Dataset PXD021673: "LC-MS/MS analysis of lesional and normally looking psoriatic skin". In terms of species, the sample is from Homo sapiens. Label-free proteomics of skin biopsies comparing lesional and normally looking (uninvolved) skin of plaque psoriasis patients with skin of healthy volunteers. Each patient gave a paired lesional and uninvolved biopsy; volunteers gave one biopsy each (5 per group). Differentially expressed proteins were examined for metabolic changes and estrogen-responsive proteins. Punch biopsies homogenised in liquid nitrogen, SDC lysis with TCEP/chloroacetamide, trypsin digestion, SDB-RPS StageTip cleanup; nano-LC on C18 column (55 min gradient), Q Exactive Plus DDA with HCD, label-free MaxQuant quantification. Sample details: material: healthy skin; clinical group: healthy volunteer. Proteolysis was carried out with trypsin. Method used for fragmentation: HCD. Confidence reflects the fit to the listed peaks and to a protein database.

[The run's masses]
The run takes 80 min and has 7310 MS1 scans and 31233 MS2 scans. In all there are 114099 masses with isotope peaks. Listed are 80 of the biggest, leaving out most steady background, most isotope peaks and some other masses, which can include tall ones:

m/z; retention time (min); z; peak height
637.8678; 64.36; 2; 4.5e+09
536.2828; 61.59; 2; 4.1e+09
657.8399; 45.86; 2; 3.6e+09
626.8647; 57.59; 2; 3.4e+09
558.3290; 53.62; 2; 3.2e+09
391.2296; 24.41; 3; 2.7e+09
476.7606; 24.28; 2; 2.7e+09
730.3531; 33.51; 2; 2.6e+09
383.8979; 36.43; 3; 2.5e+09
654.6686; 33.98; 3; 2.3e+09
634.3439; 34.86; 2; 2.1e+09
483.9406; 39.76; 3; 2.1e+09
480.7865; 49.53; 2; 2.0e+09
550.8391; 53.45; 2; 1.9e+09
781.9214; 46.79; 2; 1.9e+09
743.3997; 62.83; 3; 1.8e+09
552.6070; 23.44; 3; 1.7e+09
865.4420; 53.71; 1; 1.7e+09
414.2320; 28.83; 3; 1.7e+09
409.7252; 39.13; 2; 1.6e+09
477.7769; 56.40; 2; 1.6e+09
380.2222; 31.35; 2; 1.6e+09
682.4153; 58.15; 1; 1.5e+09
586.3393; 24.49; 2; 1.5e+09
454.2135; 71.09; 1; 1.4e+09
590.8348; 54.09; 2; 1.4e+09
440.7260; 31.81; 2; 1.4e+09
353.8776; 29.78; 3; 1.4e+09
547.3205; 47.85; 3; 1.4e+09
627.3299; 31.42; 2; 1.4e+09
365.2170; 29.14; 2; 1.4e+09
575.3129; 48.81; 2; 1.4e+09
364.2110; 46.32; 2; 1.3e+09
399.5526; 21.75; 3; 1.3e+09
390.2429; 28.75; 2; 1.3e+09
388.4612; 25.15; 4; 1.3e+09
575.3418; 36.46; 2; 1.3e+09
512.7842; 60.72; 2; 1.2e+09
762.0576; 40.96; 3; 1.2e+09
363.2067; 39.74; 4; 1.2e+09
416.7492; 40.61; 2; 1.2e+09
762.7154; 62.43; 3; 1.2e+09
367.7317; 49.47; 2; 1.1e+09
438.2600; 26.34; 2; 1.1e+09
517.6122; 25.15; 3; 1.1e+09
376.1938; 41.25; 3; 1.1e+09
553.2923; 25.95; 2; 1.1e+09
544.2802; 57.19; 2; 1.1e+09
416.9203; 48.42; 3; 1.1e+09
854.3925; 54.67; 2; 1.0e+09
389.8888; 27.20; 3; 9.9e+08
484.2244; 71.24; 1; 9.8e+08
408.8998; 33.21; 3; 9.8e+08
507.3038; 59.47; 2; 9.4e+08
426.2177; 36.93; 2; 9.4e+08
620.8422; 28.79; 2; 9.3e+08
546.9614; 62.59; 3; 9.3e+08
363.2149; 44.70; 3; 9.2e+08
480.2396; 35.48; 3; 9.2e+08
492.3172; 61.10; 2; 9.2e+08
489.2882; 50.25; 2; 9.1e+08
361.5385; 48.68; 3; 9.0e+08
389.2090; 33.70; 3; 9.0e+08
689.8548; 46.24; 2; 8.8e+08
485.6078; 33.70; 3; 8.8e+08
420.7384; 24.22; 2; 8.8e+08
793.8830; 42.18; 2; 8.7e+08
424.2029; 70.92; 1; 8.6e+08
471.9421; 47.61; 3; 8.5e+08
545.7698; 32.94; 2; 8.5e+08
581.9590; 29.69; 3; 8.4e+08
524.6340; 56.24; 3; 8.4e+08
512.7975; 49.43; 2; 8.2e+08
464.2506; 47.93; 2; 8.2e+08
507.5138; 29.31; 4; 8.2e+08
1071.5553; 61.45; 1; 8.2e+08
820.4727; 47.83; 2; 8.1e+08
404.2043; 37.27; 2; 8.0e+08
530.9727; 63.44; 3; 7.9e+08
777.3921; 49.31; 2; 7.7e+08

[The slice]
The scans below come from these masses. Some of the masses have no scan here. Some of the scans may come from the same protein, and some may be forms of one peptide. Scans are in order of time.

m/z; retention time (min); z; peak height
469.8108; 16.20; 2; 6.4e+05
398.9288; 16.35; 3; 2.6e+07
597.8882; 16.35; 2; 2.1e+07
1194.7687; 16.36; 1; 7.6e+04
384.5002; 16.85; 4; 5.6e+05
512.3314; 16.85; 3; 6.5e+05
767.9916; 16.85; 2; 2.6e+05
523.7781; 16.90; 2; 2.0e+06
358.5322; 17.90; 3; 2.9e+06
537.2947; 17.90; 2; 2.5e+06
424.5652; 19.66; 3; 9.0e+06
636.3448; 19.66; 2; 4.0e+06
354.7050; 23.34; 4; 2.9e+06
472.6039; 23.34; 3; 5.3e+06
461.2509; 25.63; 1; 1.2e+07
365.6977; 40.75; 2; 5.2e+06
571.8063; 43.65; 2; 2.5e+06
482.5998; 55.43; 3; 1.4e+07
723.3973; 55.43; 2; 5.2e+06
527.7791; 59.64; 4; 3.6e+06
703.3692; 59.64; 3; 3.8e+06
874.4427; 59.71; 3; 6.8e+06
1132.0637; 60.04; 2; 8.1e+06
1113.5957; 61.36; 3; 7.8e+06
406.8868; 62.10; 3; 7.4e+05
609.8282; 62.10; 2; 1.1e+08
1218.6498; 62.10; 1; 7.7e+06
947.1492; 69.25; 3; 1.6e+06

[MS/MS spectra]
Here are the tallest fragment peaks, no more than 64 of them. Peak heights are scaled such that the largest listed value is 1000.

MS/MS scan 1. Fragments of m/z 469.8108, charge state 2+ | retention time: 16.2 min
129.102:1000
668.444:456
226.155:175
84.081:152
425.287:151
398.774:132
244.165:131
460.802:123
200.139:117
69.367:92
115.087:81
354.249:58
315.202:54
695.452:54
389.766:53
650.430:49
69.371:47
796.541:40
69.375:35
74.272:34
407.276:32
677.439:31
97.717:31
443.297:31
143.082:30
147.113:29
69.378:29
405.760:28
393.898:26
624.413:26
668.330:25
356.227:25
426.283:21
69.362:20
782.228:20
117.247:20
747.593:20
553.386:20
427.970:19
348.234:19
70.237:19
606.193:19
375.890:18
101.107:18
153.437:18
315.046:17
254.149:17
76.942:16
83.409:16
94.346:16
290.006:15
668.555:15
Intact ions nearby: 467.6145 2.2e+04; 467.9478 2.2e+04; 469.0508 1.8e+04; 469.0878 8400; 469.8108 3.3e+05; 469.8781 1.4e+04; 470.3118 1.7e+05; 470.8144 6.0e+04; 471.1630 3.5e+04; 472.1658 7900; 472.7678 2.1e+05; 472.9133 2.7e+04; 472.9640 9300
Proposed peptide: AAKPKKAPK 0.99
What each peak is: 84.081 imm K-NH3 | 101.107 imm K | 115.087 a2 | 129.102 y1-H2O | 143.082 b2 | 147.113 y1 | 226.155 y2-H2O | 244.165 y2 | 254.149 b3-NH3 | 315.202 y3 | 348.234 b7^2 | 354.249 KPK internal | 398.774 y7^2 | 425.287 y4-H2O | 443.297 y4 | 460.802 precursor-H2O^2 | 624.413 b6 | 668.444 y6 | 677.439 b7-H2O | 695.452 b7 | 796.541 y7

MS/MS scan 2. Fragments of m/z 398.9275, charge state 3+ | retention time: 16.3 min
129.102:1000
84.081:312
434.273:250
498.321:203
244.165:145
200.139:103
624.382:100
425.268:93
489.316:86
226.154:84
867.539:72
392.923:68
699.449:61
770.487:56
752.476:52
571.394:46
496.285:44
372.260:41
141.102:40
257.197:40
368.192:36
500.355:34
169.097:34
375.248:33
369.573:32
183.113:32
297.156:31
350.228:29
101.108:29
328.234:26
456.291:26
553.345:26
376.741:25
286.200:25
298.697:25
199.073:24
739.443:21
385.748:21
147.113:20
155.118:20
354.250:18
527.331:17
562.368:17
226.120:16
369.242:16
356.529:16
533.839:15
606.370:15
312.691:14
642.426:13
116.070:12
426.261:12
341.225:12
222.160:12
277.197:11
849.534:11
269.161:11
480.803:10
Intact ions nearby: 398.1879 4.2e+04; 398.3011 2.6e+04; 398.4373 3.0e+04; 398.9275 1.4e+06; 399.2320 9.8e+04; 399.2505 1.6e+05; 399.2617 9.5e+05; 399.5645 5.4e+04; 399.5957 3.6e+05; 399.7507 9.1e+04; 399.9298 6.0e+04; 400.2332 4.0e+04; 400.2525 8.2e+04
Proposed peptide: AKKPAGAAKKPK 0.99
What each peak is: 84.081 imm K-NH3 | 101.108 imm K | 129.102 y1-H2O | 147.113 y1 | 183.113 b2-NH3 | 200.139 b2 | 226.120 PAG internal | 226.154 y2-H2O | 244.165 y2 | 286.200 y5^2 | 297.156 PAGA internal | 312.691 b7^2 | 328.234 b3 | 350.228 y7^2 | 354.250 y3-H2O | 368.192 PAGAA internal | 372.260 y3 | 375.248 y11^3 | 385.748 y8^2 | 392.923 precursor-H2O^3 | 434.273 y9^2 | 496.285 PAGAAK internal | 498.321 y10^2 | 500.355 y4 | 553.345 b6 | 562.368 y11^2 | 571.394 y5 | 606.370 b7-H2O | 624.382 b7 | 642.426 y6 | 699.449 y7 | 770.487 y8 | 867.539 y9

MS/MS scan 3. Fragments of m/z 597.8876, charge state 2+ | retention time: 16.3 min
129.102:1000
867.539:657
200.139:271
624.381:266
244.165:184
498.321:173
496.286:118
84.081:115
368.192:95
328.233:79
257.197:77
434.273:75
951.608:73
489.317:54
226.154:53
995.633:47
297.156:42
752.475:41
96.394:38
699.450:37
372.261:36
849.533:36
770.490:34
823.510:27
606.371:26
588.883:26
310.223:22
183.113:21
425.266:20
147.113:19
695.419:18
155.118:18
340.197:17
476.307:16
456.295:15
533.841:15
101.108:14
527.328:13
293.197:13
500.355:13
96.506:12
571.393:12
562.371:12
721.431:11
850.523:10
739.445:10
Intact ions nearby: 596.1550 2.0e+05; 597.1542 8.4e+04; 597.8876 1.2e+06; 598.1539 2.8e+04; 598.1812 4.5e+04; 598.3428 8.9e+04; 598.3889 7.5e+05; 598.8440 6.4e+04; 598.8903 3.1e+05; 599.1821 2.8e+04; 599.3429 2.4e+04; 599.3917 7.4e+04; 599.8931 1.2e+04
Same neutral mass as scan 2, at another charge and at about the same time. Recurring here: that scan's y4, y5, y7, y8, y9, y9^2, y10^2 and y11^2.
Proposed peptide: AKKPAGAAKKPK 0.99
What each peak is: 84.081 imm K-NH3 | 101.108 imm K | 129.102 y1-H2O | 147.113 y1 | 183.113 b2-NH3 | 200.139 b2 | 226.154 y2-H2O | 244.165 y2 | 257.197 KK internal | 297.156 PAGA internal | 310.223 b3-H2O | 328.233 b3 | 368.192 PAGAA internal | 372.261 y3 | 434.273 y9^2 | 476.307 b10^2 | 496.286 PAGAAK internal | 498.321 y10^2 | 500.355 y4 | 562.371 y11^2 | 571.393 y5 | 588.883 precursor-H2O^2 | 606.371 b7-H2O | 624.381 b7 | 695.419 b8 | 699.450 y7 | 770.490 y8 | 823.510 b9 | 867.539 y9 | 951.608 b10 | 995.633 y10

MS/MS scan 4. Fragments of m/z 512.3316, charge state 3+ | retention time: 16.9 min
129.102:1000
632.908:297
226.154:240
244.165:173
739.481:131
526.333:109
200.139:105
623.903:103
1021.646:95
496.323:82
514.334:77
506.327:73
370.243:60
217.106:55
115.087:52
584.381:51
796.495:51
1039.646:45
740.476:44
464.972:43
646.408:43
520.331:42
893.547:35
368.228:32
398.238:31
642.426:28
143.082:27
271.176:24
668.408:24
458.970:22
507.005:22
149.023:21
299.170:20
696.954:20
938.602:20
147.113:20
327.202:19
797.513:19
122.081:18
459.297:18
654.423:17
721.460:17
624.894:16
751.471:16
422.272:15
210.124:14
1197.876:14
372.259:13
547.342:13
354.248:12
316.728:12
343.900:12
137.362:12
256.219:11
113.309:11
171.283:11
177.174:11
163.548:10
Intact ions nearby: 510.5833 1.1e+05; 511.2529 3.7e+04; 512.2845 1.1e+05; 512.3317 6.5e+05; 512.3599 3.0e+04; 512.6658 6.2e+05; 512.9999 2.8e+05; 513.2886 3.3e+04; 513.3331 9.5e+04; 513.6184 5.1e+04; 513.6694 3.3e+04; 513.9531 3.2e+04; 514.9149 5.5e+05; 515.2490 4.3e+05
Proposed peptide: AAKPKTAKPKAAKPK 0.99
What each peak is: 115.087 a2 | 129.102 y1-H2O | 143.082 b2 | 147.113 y1 | 200.139 AK internal | 226.154 y2-H2O | 244.165 y2 | 271.176 b3 | 327.202 PKT internal | 354.248 y3-H2O | 368.228 b4 | 370.243 y7^2 | 372.259 y3 | 398.238 PKTA internal | 422.272 y12^3 | 464.972 y13^3 | 496.323 b5 | 506.327 precursor-H2O^3 | 514.334 y5 | 520.331 y10^2 | 526.333 PKTAK internal | 584.381 y11^2 | 623.903 y12-H2O^2 | 632.908 y12^2 | 642.426 y6 | 646.408 b13^2 | 668.408 b7 | 696.954 y13^2 | 739.481 y7 | 796.495 b8 | 893.547 b9 | 938.602 y9 | 1021.646 b10 | 1039.646 y10

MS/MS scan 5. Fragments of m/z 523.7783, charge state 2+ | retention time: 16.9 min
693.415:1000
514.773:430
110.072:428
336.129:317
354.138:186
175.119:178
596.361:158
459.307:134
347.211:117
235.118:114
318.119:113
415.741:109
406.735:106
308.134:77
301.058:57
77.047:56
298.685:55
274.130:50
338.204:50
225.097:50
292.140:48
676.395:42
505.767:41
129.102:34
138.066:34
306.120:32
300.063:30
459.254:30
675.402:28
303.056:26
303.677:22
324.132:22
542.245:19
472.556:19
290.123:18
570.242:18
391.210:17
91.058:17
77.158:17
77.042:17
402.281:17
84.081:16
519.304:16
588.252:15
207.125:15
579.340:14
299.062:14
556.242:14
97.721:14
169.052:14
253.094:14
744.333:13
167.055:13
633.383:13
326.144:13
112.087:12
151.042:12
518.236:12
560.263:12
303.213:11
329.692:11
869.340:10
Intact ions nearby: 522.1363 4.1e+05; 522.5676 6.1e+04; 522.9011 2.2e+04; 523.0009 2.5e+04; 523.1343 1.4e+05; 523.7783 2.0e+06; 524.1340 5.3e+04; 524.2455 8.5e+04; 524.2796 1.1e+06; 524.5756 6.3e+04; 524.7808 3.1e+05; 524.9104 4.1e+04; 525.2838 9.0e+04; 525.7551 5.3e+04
Proposed peptide: ESHPHGVKR 0.99
What each peak is: 84.081 imm K-NH3 | 110.072 imm H | 112.087 imm R-NH3 | 175.119 y1 | 207.125 HP-CO internal | 225.097 SH internal | 235.118 HP internal | 292.140 PHG internal | 298.685 y5^2 | 303.213 y2 | 326.144 a3 | 336.129 b3-H2O | 347.211 y6^2 | 354.138 b3 | 391.210 PHGV internal | 402.281 y3 | 415.741 y7^2 | 459.254 y8^2 | 459.307 y4 | 514.773 precursor-H2O^2 | 519.304 PHGVK internal | 570.242 b5-H2O | 579.340 y5-NH3 | 588.252 b5 | 596.361 y5 | 676.395 y6-NH3 | 693.415 y6 | 744.333 b7

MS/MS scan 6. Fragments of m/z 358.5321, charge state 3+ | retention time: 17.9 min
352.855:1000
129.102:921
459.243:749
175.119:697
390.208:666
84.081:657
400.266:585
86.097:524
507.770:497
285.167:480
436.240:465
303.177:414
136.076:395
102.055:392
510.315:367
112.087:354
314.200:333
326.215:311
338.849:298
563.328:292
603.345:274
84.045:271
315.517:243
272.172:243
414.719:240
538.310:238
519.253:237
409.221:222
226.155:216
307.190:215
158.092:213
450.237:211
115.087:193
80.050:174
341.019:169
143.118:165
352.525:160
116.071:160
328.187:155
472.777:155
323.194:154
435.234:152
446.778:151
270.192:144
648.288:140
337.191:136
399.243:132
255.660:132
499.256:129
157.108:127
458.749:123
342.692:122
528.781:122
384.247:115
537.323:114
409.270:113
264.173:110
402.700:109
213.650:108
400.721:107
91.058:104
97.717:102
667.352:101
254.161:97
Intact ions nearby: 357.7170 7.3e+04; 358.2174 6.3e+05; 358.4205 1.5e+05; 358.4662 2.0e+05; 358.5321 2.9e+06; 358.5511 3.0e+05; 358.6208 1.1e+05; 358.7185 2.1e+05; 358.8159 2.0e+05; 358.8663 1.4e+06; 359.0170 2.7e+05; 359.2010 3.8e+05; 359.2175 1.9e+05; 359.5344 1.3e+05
Proposed peptide: RIREESGAR 0.99
What each peak is: 84.045 imm E-H2O | 86.097 imm L/I | 102.055 imm E | 112.087 imm R-NH3 | 157.108 y1-H2O | 158.092 y1-NH3 | 175.119 y1 | 213.650 b3^2 | 270.192 b2 | 285.167 y3-H2O | 303.177 y3 | 342.692 b5^2 | 352.525 precursor-H2O^3 | 352.855 precursor-NH3^3 | 390.208 y4 | 402.700 y7^2 | 409.270 b3-NH3 | 414.719 b7^2 | 450.237 b8^2 | 459.243 y8^2 | 519.253 y5 | 537.323 b4-H2O | 538.310 b4-NH3 | 648.288 y6 | 667.352 b5-NH3

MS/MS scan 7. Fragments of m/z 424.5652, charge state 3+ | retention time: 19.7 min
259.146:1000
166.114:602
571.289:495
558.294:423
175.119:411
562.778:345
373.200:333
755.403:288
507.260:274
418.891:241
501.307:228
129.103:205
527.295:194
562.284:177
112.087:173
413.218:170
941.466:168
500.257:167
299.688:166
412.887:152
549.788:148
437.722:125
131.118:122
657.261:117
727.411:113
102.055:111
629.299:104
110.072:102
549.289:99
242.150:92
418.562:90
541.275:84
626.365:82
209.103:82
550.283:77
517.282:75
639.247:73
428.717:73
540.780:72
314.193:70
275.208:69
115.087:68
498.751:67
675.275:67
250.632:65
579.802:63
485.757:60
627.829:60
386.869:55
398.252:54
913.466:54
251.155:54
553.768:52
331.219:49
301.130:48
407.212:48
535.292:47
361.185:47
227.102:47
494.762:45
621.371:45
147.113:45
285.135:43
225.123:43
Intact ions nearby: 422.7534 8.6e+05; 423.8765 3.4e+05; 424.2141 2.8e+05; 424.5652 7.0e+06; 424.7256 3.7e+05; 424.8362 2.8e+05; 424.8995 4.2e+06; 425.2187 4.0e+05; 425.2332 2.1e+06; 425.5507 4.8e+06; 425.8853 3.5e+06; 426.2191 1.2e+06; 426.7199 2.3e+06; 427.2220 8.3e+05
Proposed peptide: LQREVEGERR 0.99
What each peak is: 102.055 imm E | 112.087 imm R-NH3 | 166.114 y2^2 | 175.119 y1 | 225.123 b2-NH3 | 242.150 b2 | 250.632 y4-NH3^2 | 259.146 y4^2 | 314.193 y2-NH3 | 331.219 y2 | 373.200 y6^2 | 386.869 y9^3 | 398.252 b3 | 418.562 precursor-H2O^3 | 418.891 precursor-NH3^3 | 428.717 y7-H2O^2 | 437.722 y7^2 | 500.257 y4-NH3 | 507.260 y8-NH3^2 | 517.282 y4 | 527.295 b4 | 540.780 b9-NH3^2 | 549.289 b9^2 | 571.289 y9-NH3^2 | 579.802 y9^2 | 626.365 b5 | 629.299 y5-NH3 | 727.411 a6 | 755.403 b6 | 941.466 b8

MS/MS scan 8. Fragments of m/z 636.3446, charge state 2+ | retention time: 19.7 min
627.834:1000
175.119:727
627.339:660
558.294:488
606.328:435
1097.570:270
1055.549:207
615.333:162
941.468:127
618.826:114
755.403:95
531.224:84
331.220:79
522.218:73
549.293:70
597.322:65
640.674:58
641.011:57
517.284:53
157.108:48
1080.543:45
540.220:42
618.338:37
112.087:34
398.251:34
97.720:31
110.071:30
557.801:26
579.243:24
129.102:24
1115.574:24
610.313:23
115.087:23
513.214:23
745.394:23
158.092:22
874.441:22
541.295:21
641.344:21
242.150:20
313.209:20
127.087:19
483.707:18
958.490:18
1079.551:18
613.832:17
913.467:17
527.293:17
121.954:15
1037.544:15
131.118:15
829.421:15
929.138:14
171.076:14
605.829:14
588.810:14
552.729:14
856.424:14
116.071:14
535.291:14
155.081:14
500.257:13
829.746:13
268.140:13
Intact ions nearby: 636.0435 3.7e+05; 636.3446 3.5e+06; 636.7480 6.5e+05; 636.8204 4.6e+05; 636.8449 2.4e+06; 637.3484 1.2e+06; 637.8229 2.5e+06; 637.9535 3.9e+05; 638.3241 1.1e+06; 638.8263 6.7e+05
The same neutral mass as scan 7, in a different charge state and at about the same time. Recurring here: scan 7's b3, b4, b6, b8, b9^2, y1, y2 and y4.
Proposed peptide: LQREVEGERR 0.99
What each peak is: 112.087 imm R-NH3 | 157.108 y1-H2O | 158.092 y1-NH3 | 175.119 y1 | 242.150 b2 | 313.209 y2-H2O | 331.220 y2 | 398.251 b3 | 500.257 y4-NH3 | 517.284 y4 | 527.293 b4 | 549.293 b9^2 | 627.339 precursor-H2O^2 | 627.834 precursor-NH3^2 | 745.394 y6 | 755.403 b6 | 856.424 y7-H2O | 874.441 y7 | 913.467 a8 | 941.468 b8 | 1079.551 b9-H2O | 1080.543 b9-NH3 | 1097.570 b9

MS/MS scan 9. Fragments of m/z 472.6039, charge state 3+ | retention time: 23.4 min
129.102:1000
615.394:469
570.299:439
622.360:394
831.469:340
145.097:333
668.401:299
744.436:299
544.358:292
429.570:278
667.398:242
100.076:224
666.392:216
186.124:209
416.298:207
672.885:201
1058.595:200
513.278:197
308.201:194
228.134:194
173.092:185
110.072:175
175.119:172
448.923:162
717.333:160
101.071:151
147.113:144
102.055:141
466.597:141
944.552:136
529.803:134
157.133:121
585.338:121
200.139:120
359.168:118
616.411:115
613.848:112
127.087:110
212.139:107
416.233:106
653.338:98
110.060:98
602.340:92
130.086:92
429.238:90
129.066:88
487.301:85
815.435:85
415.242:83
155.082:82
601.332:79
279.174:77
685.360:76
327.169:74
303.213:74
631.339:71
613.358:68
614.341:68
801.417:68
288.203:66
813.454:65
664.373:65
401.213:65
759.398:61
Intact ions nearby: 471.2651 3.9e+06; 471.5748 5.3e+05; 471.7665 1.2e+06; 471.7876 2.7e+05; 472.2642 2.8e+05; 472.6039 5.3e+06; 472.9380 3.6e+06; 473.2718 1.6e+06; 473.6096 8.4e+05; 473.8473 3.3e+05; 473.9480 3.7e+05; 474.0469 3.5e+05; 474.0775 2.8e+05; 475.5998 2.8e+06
Proposed peptide: ATGKNLSEAQLRK 0.99
What each peak is: 101.071 imm Q | 102.055 imm E | 129.102 y1-H2O | 130.086 y1-NH3 | 145.097 a2 | 147.113 y1 | 155.082 b2-H2O | 173.092 b2 | 186.124 GK internal | 200.139 y3-NH3^2 | 228.134 NL internal | 303.213 y2 | 308.201 y5^2 | 401.213 b8^2 | 415.242 y11^3 | 416.298 y3 | 448.923 y12^3 | 466.597 precursor-H2O^3 | 529.803 y9^2 | 544.358 y4 | 585.338 b6 | 613.358 y11-H2O^2 | 613.848 y11-NH3^2 | 615.394 y5 | 622.360 y11^2 | 664.373 y12-NH3^2 | 672.885 y12^2 | 744.436 y6 | 801.417 b8 | 813.454 y7-H2O | 831.469 y7 | 944.552 y8 | 1058.595 y9

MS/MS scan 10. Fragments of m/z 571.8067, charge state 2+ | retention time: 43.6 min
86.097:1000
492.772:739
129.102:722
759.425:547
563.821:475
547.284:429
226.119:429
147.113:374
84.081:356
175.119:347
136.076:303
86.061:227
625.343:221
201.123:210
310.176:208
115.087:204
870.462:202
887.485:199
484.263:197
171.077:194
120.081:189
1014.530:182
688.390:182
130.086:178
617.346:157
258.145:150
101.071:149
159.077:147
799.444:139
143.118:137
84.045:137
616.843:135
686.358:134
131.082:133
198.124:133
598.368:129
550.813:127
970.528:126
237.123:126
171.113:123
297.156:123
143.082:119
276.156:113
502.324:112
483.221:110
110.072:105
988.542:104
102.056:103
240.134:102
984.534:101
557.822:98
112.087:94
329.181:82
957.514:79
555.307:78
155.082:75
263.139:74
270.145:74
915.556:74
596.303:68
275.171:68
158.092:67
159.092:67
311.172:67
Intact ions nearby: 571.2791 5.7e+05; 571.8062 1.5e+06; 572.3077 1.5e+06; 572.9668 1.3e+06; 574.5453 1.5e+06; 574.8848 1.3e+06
Proposed peptide: ASPQAADLLEK 0.99
What each peak is: 84.045 imm E-H2O | 84.081 imm K-NH3 | 86.097 imm L/I | 101.071 imm Q | 102.056 imm E | 129.102 y1-H2O | 130.086 y1-NH3 | 131.082 a2 | 147.113 y1 | 159.077 b2 | 258.145 y2-H2O | 276.156 y2 | 297.156 PQA internal | 483.221 PQAAD internal | 484.263 y9-NH3^2 | 492.772 y9^2 | 502.324 y4 | 596.303 PQAADL internal | 617.346 y5 | 688.390 y6 | 759.425 y7 | 870.462 y8-NH3 | 887.485 y8 | 984.534 y9

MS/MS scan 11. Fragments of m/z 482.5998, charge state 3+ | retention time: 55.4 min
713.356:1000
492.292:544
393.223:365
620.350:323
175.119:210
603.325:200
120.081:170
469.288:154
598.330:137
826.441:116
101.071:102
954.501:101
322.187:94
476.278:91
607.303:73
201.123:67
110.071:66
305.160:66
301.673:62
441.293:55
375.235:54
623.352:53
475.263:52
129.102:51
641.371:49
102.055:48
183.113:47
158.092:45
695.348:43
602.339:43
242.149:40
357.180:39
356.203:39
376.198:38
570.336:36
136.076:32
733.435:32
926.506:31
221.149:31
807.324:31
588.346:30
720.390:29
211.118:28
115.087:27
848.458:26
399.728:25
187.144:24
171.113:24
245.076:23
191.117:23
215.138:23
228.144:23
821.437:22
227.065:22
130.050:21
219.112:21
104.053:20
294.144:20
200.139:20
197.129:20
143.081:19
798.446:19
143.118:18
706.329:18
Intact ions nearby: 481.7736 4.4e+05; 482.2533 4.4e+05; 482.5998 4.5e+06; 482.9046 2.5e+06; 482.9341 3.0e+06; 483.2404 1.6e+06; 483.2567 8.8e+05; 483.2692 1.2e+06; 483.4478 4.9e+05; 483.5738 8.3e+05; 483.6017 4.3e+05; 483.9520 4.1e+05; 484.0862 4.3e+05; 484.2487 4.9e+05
Proposed peptide: ARAGLEDLQVAFR 0.99
What each peak is: 101.071 imm Q | 102.055 imm E | 120.081 imm F | 143.118 GL-CO internal | 158.092 y1-NH3 | 171.113 GL internal | 175.119 y1 | 191.117 AF-CO internal | 211.118 b2-NH3 | 219.112 AF internal | 227.065 ED-H2O internal | 228.144 b2 | 242.149 LQ internal | 245.076 ED internal | 305.160 y2-NH3 | 322.187 y2 | 356.203 b4 | 357.180 b7^2 | 376.198 y3-NH3 | 393.223 y3 | 441.293 a5 | 469.288 b5 | 475.263 y4-NH3 | 492.292 y4 | 570.336 a6 | 598.330 b6 | 603.325 y5-NH3 | 620.350 y5 | 695.348 b7-H2O | 713.356 b7 | 733.435 y6 | 798.446 a8 | 826.441 b8 | 848.458 y7 | 926.506 a9 | 954.501 b9

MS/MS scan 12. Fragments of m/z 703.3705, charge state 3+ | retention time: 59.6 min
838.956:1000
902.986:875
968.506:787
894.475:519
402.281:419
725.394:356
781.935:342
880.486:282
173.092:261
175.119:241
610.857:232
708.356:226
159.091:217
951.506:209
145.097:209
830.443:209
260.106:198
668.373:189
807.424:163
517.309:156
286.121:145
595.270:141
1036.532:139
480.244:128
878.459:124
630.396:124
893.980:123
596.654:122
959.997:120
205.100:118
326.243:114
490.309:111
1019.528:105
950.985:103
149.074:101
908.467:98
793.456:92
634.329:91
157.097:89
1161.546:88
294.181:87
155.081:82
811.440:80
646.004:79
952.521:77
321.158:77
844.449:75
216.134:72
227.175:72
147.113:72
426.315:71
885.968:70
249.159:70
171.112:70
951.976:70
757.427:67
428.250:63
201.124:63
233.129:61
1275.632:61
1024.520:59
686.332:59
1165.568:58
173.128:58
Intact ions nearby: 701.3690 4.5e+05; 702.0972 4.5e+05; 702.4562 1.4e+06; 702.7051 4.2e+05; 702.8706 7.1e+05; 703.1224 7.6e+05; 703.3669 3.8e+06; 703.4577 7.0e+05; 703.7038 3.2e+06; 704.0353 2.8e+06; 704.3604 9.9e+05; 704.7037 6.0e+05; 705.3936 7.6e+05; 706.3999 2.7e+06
Proposed peptide: ATMQNLNDRLASYLDKVR 0.99
What each peak is: 145.097 a2 | 155.081 b2-H2O | 173.092 b2 | 175.119 y1 | 260.106 MQ internal | 286.121 b3-H2O | 402.281 y3 | 517.309 y4 | 610.857 y10^2 | 630.396 y5 | 646.004 y16^3 | 668.373 y11^2 | 725.394 y12^2 | 781.935 y13^2 | 793.456 y6 | 830.443 y14-NH3^2 | 838.956 y14^2 | 880.486 y7 | 893.980 y15-H2O^2 | 894.475 y15-NH3^2 | 902.986 y15^2 | 959.997 y16-NH3^2 | 968.506 y16^2

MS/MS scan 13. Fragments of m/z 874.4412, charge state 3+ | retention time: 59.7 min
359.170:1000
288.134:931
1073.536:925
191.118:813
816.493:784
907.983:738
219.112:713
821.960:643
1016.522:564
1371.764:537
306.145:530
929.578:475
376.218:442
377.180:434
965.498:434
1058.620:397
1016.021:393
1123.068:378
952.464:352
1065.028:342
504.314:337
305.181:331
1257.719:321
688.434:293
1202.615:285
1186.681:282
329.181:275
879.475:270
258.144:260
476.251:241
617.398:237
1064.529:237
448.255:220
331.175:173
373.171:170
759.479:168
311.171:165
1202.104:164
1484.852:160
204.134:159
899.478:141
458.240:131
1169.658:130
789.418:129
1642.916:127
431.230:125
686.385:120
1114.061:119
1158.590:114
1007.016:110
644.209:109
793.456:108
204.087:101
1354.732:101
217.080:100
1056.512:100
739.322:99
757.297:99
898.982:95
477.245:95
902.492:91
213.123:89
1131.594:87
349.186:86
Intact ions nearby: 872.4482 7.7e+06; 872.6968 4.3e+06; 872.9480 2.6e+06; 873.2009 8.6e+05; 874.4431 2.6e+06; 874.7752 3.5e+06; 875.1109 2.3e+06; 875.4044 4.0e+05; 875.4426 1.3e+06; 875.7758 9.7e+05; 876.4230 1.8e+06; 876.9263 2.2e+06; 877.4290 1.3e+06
Proposed peptide: AFSAVDTDGN(deam)GTINAQELGAALKATGK 0.99
What each peak is: 191.118 a2 | 204.134 y2 | 217.080 DT internal | 219.112 b2 | 258.144 SAV internal | 288.134 b3-H2O | 305.181 y3 | 306.145 b3 | 311.171 TIN-H2O internal | 329.181 TIN internal | 349.186 a4 | 359.170 b4-H2O | 373.171 SAVD internal | 376.218 y4 | 377.180 b4 | 448.255 a5 | 458.240 b5-H2O | 476.251 b5 | 504.314 y5 | 617.398 y6 | 686.385 y14^2 | 688.434 y7 | 759.479 y8 | 793.456 y16^2 | 816.493 y9 | 821.960 y17^2 | 879.475 y18^2 | 898.982 y19-H2O^2 | 899.478 y19-NH3^2 | 907.983 y19^2 | 929.578 y10 | 965.498 y20^2 | 1007.016 y21-H2O^2 | 1016.021 y21^2 | 1016.522 y21^2 13C | 1058.620 y11 | 1064.529 y22-H2O^2 | 1065.028 y22-NH3^2 | 1073.536 y22^2 | 1114.061 y23-H2O^2 | 1123.068 y23^2 | 1158.590 y24^2 | 1169.658 y12-NH3 | 1186.681 y12 | 1202.104 y25^2 | 1202.615 y25^2 13C | 1257.719 y13 | 1354.732 y14-NH3 | 1371.764 y14 | 1484.852 y15 | 1642.916 y17

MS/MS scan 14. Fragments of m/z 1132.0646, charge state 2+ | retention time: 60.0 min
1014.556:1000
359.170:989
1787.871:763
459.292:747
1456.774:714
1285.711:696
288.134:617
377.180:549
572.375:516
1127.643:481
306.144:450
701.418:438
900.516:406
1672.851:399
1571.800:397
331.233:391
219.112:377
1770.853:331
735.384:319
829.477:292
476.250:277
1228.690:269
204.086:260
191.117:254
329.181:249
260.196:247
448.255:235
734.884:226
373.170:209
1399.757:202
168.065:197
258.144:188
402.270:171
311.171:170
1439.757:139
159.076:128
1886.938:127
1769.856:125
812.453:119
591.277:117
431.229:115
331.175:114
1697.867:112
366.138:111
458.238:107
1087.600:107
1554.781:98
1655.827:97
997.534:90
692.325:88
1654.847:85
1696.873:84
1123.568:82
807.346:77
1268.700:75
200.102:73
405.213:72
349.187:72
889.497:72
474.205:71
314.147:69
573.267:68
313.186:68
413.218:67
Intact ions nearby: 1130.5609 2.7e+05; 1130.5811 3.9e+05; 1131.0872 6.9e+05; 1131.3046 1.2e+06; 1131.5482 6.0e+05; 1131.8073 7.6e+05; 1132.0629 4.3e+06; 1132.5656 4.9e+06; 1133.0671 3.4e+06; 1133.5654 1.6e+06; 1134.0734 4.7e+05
Compared with scan 13, this peptide measures about 358.19 Da lighter. Recurring here: scan 13's b2, b3, b4 and b5.
Proposed peptide: AFSAVDTDGNGTINAQELGAALK 0.99
What each peak is: 159.076 SA internal | 191.117 a2 | 200.102 AQ internal | 219.112 b2 | 258.144 SAV internal | 260.196 y2 | 288.134 b3-H2O | 306.144 b3 | 311.171 TIN-H2O internal | 313.186 LGAA internal | 314.147 NAQ internal | 329.181 TIN internal | 331.233 y3 | 349.187 a4 | 359.170 b4-H2O | 373.170 SAVD internal | 377.180 b4 | 402.270 y4 | 405.213 FSAV internal | 448.255 a5 | 458.238 b5-H2O | 459.292 y5 | 476.250 b5 | 572.375 y6 | 573.267 b6-H2O | 591.277 b6 | 692.325 b7 | 701.418 y7 | 807.346 b8 | 812.453 y8-NH3 | 829.477 y8 | 900.516 y9 | 997.534 y10-NH3 | 1014.556 y10 | 1127.643 y11 | 1228.690 y12 | 1285.711 y13 | 1399.757 y14 | 1439.757 y15-NH3 | 1456.774 y15 | 1554.781 y16-NH3 | 1571.800 y16 | 1654.847 y17-H2O | 1655.827 y17-NH3 | 1672.851 y17 | 1769.856 y18-H2O | 1770.853 y18-NH3 | 1787.871 y18 | 1886.938 y19

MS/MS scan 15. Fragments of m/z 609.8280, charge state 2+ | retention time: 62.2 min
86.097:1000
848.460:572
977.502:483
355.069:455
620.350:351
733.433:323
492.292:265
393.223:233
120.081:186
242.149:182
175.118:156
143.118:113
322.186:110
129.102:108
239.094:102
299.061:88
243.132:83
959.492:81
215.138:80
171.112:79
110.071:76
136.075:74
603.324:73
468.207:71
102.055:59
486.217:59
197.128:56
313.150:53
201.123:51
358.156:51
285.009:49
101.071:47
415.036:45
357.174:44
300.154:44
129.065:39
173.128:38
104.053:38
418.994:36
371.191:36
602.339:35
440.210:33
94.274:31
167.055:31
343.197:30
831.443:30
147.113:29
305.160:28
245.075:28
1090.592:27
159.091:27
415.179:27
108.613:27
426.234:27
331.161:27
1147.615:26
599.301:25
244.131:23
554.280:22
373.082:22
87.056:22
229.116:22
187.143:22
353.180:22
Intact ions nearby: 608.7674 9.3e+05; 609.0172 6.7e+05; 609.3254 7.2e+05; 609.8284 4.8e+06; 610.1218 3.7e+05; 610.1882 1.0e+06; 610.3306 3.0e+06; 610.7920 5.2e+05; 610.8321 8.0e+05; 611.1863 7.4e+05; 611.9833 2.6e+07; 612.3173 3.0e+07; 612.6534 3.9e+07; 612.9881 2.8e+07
Relative to scan 11, this peptide measures about 227.14 Da lighter. The peaks in common include scan 11's y1, y2, y3, y4, y5, y6 and y7. Moved by the same mass: scan 11's b4 to 129.065 (b2 here), b5 to 242.149 (b3 here), b6 to 371.191 (b4 here), b7 to 486.217 (b5 here), b8 to 599.301 (b6 here).
Proposed peptide: AGLEDLQVAFR 0.99
What each peak is: 86.097 imm L/I | 101.071 a2 | 102.055 imm E | 120.081 imm F | 129.065 b2 | 143.118 GL-CO internal | 171.112 GL internal | 175.118 y1 | 201.123 DL-CO internal | 215.138 LE-CO internal | 229.116 DL internal | 242.149 b3 | 243.132 LE internal | 245.075 ED internal | 300.154 GLE internal | 305.160 y2-NH3 | 322.186 y2 | 343.197 a4 | 353.180 b4-H2O | 357.174 DLQ internal | 371.191 b4 | 393.223 y3 | 415.179 GLED internal | 468.207 b5-H2O | 486.217 b5 | 492.292 y4 | 599.301 b6 | 603.324 y5-NH3 | 620.350 y5 | 733.433 y6 | 848.460 y7 | 959.492 y8-H2O | 977.502 y8 | 1090.592 y9 | 1147.615 y10

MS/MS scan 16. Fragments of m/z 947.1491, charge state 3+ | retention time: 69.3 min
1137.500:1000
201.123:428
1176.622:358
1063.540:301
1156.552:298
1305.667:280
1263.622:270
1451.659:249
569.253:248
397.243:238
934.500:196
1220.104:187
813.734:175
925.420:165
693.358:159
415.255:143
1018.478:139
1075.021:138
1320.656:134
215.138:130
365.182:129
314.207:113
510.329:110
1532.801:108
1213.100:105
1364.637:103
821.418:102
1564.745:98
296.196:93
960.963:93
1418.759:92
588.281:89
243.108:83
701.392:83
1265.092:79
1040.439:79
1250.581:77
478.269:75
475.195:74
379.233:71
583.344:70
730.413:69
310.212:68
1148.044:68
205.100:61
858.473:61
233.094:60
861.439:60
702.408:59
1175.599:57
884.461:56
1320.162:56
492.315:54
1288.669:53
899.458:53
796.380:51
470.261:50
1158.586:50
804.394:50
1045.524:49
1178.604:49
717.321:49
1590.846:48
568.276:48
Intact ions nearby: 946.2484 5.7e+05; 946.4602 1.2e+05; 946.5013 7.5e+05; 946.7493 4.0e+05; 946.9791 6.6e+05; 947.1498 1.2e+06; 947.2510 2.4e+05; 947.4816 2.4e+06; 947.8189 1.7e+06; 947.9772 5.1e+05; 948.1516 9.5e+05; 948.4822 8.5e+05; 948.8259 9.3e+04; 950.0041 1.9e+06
Proposed peptide: SEISELRRTM(ox)Q(deam)ALEIELQSQLSMK selected as M+2 0.65; SEISELRRTM(ox)QALEIELQSQLSMK selected as M+3 0.25
What each peak is (top candidate): 365.182 y3 | 478.269 y4 | 693.358 y6 | 804.394 y7-NH3 | 821.418 y7 | 934.500 y8 | 1045.524 y9-H2O | 1063.540 y9 | 1176.622 y10 | 1305.667 y11 | 1418.759 y12

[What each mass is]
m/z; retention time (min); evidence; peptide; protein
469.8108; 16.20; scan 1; AAKPKKAPK; H1-4
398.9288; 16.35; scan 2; AKKPAGAAKKPK; H1-4
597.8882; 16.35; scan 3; AKKPAGAAKKPK; H1-4
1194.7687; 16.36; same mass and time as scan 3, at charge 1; AKKPAGAAKKPK; H1-4
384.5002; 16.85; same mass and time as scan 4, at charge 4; AAKPKTAKPKAAKPK; H1-4
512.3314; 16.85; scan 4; AAKPKTAKPKAAKPK; H1-4
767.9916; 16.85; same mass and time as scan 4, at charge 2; AAKPKTAKPKAAKPK; H1-4
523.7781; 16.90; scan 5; ESHPHGVKR; SMAP
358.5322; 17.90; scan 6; RIREESGAR; PCBP1
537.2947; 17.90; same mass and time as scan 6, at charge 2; RIREESGAR; PCBP1
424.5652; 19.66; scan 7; LQREVEGERR; TPM3 (or a close relative)
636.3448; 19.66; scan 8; LQREVEGERR; TPM3 (or a close relative)
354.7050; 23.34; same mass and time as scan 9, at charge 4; ATGKNLSEAQLRK; CALML5
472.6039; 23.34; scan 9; ATGKNLSEAQLRK; CALML5
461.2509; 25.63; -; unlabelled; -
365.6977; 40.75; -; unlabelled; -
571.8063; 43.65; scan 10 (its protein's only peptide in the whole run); ASPQAADLLEK; MAPK13 (rests on one peptide)
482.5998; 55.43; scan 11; ARAGLEDLQVAFR; CALML5
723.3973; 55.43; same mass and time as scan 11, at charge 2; ARAGLEDLQVAFR; CALML5
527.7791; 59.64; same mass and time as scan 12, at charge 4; ATMQNLNDRLASYLDKVR; KRT17 (or a close relative)
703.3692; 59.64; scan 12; ATMQNLNDRLASYLDKVR; KRT17 (or a close relative)
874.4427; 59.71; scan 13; AFSAVDTDGN(deam)GTINAQELGAALKATGK; CALML5
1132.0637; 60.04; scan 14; AFSAVDTDGNGTINAQELGAALK; CALML5
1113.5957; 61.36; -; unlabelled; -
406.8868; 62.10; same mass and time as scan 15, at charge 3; AGLEDLQVAFR; CALML5
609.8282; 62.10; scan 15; AGLEDLQVAFR; CALML5
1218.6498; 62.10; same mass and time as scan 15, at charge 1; AGLEDLQVAFR; CALML5
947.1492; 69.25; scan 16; SEISELRRTM(ox)Q(deam)ALEIELQSQLSMK selected as M+2 (uncertain); KRT17 (or a close relative)

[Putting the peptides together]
- Scans 1, 2, 3 and 4: 3 peptides of Histone H1.4 (H1-4, P10412). These scans cover residues 128-139, 178-186 and 198-212 of its 219 residues.
- Scans 9, 11, 13, 14 and 15: 5 peptides of Calmodulin-like protein 5 (CALML5, Q9NZT1). These scans cover residues 16-51 and 76-88 of its 146 residues.
- Scans 12 and 16: 2 peptides of Keratin, type I cytoskeletal 17 (KRT17, Q04695). These scans cover residues 86-103 and 298-321 of its 432 residues.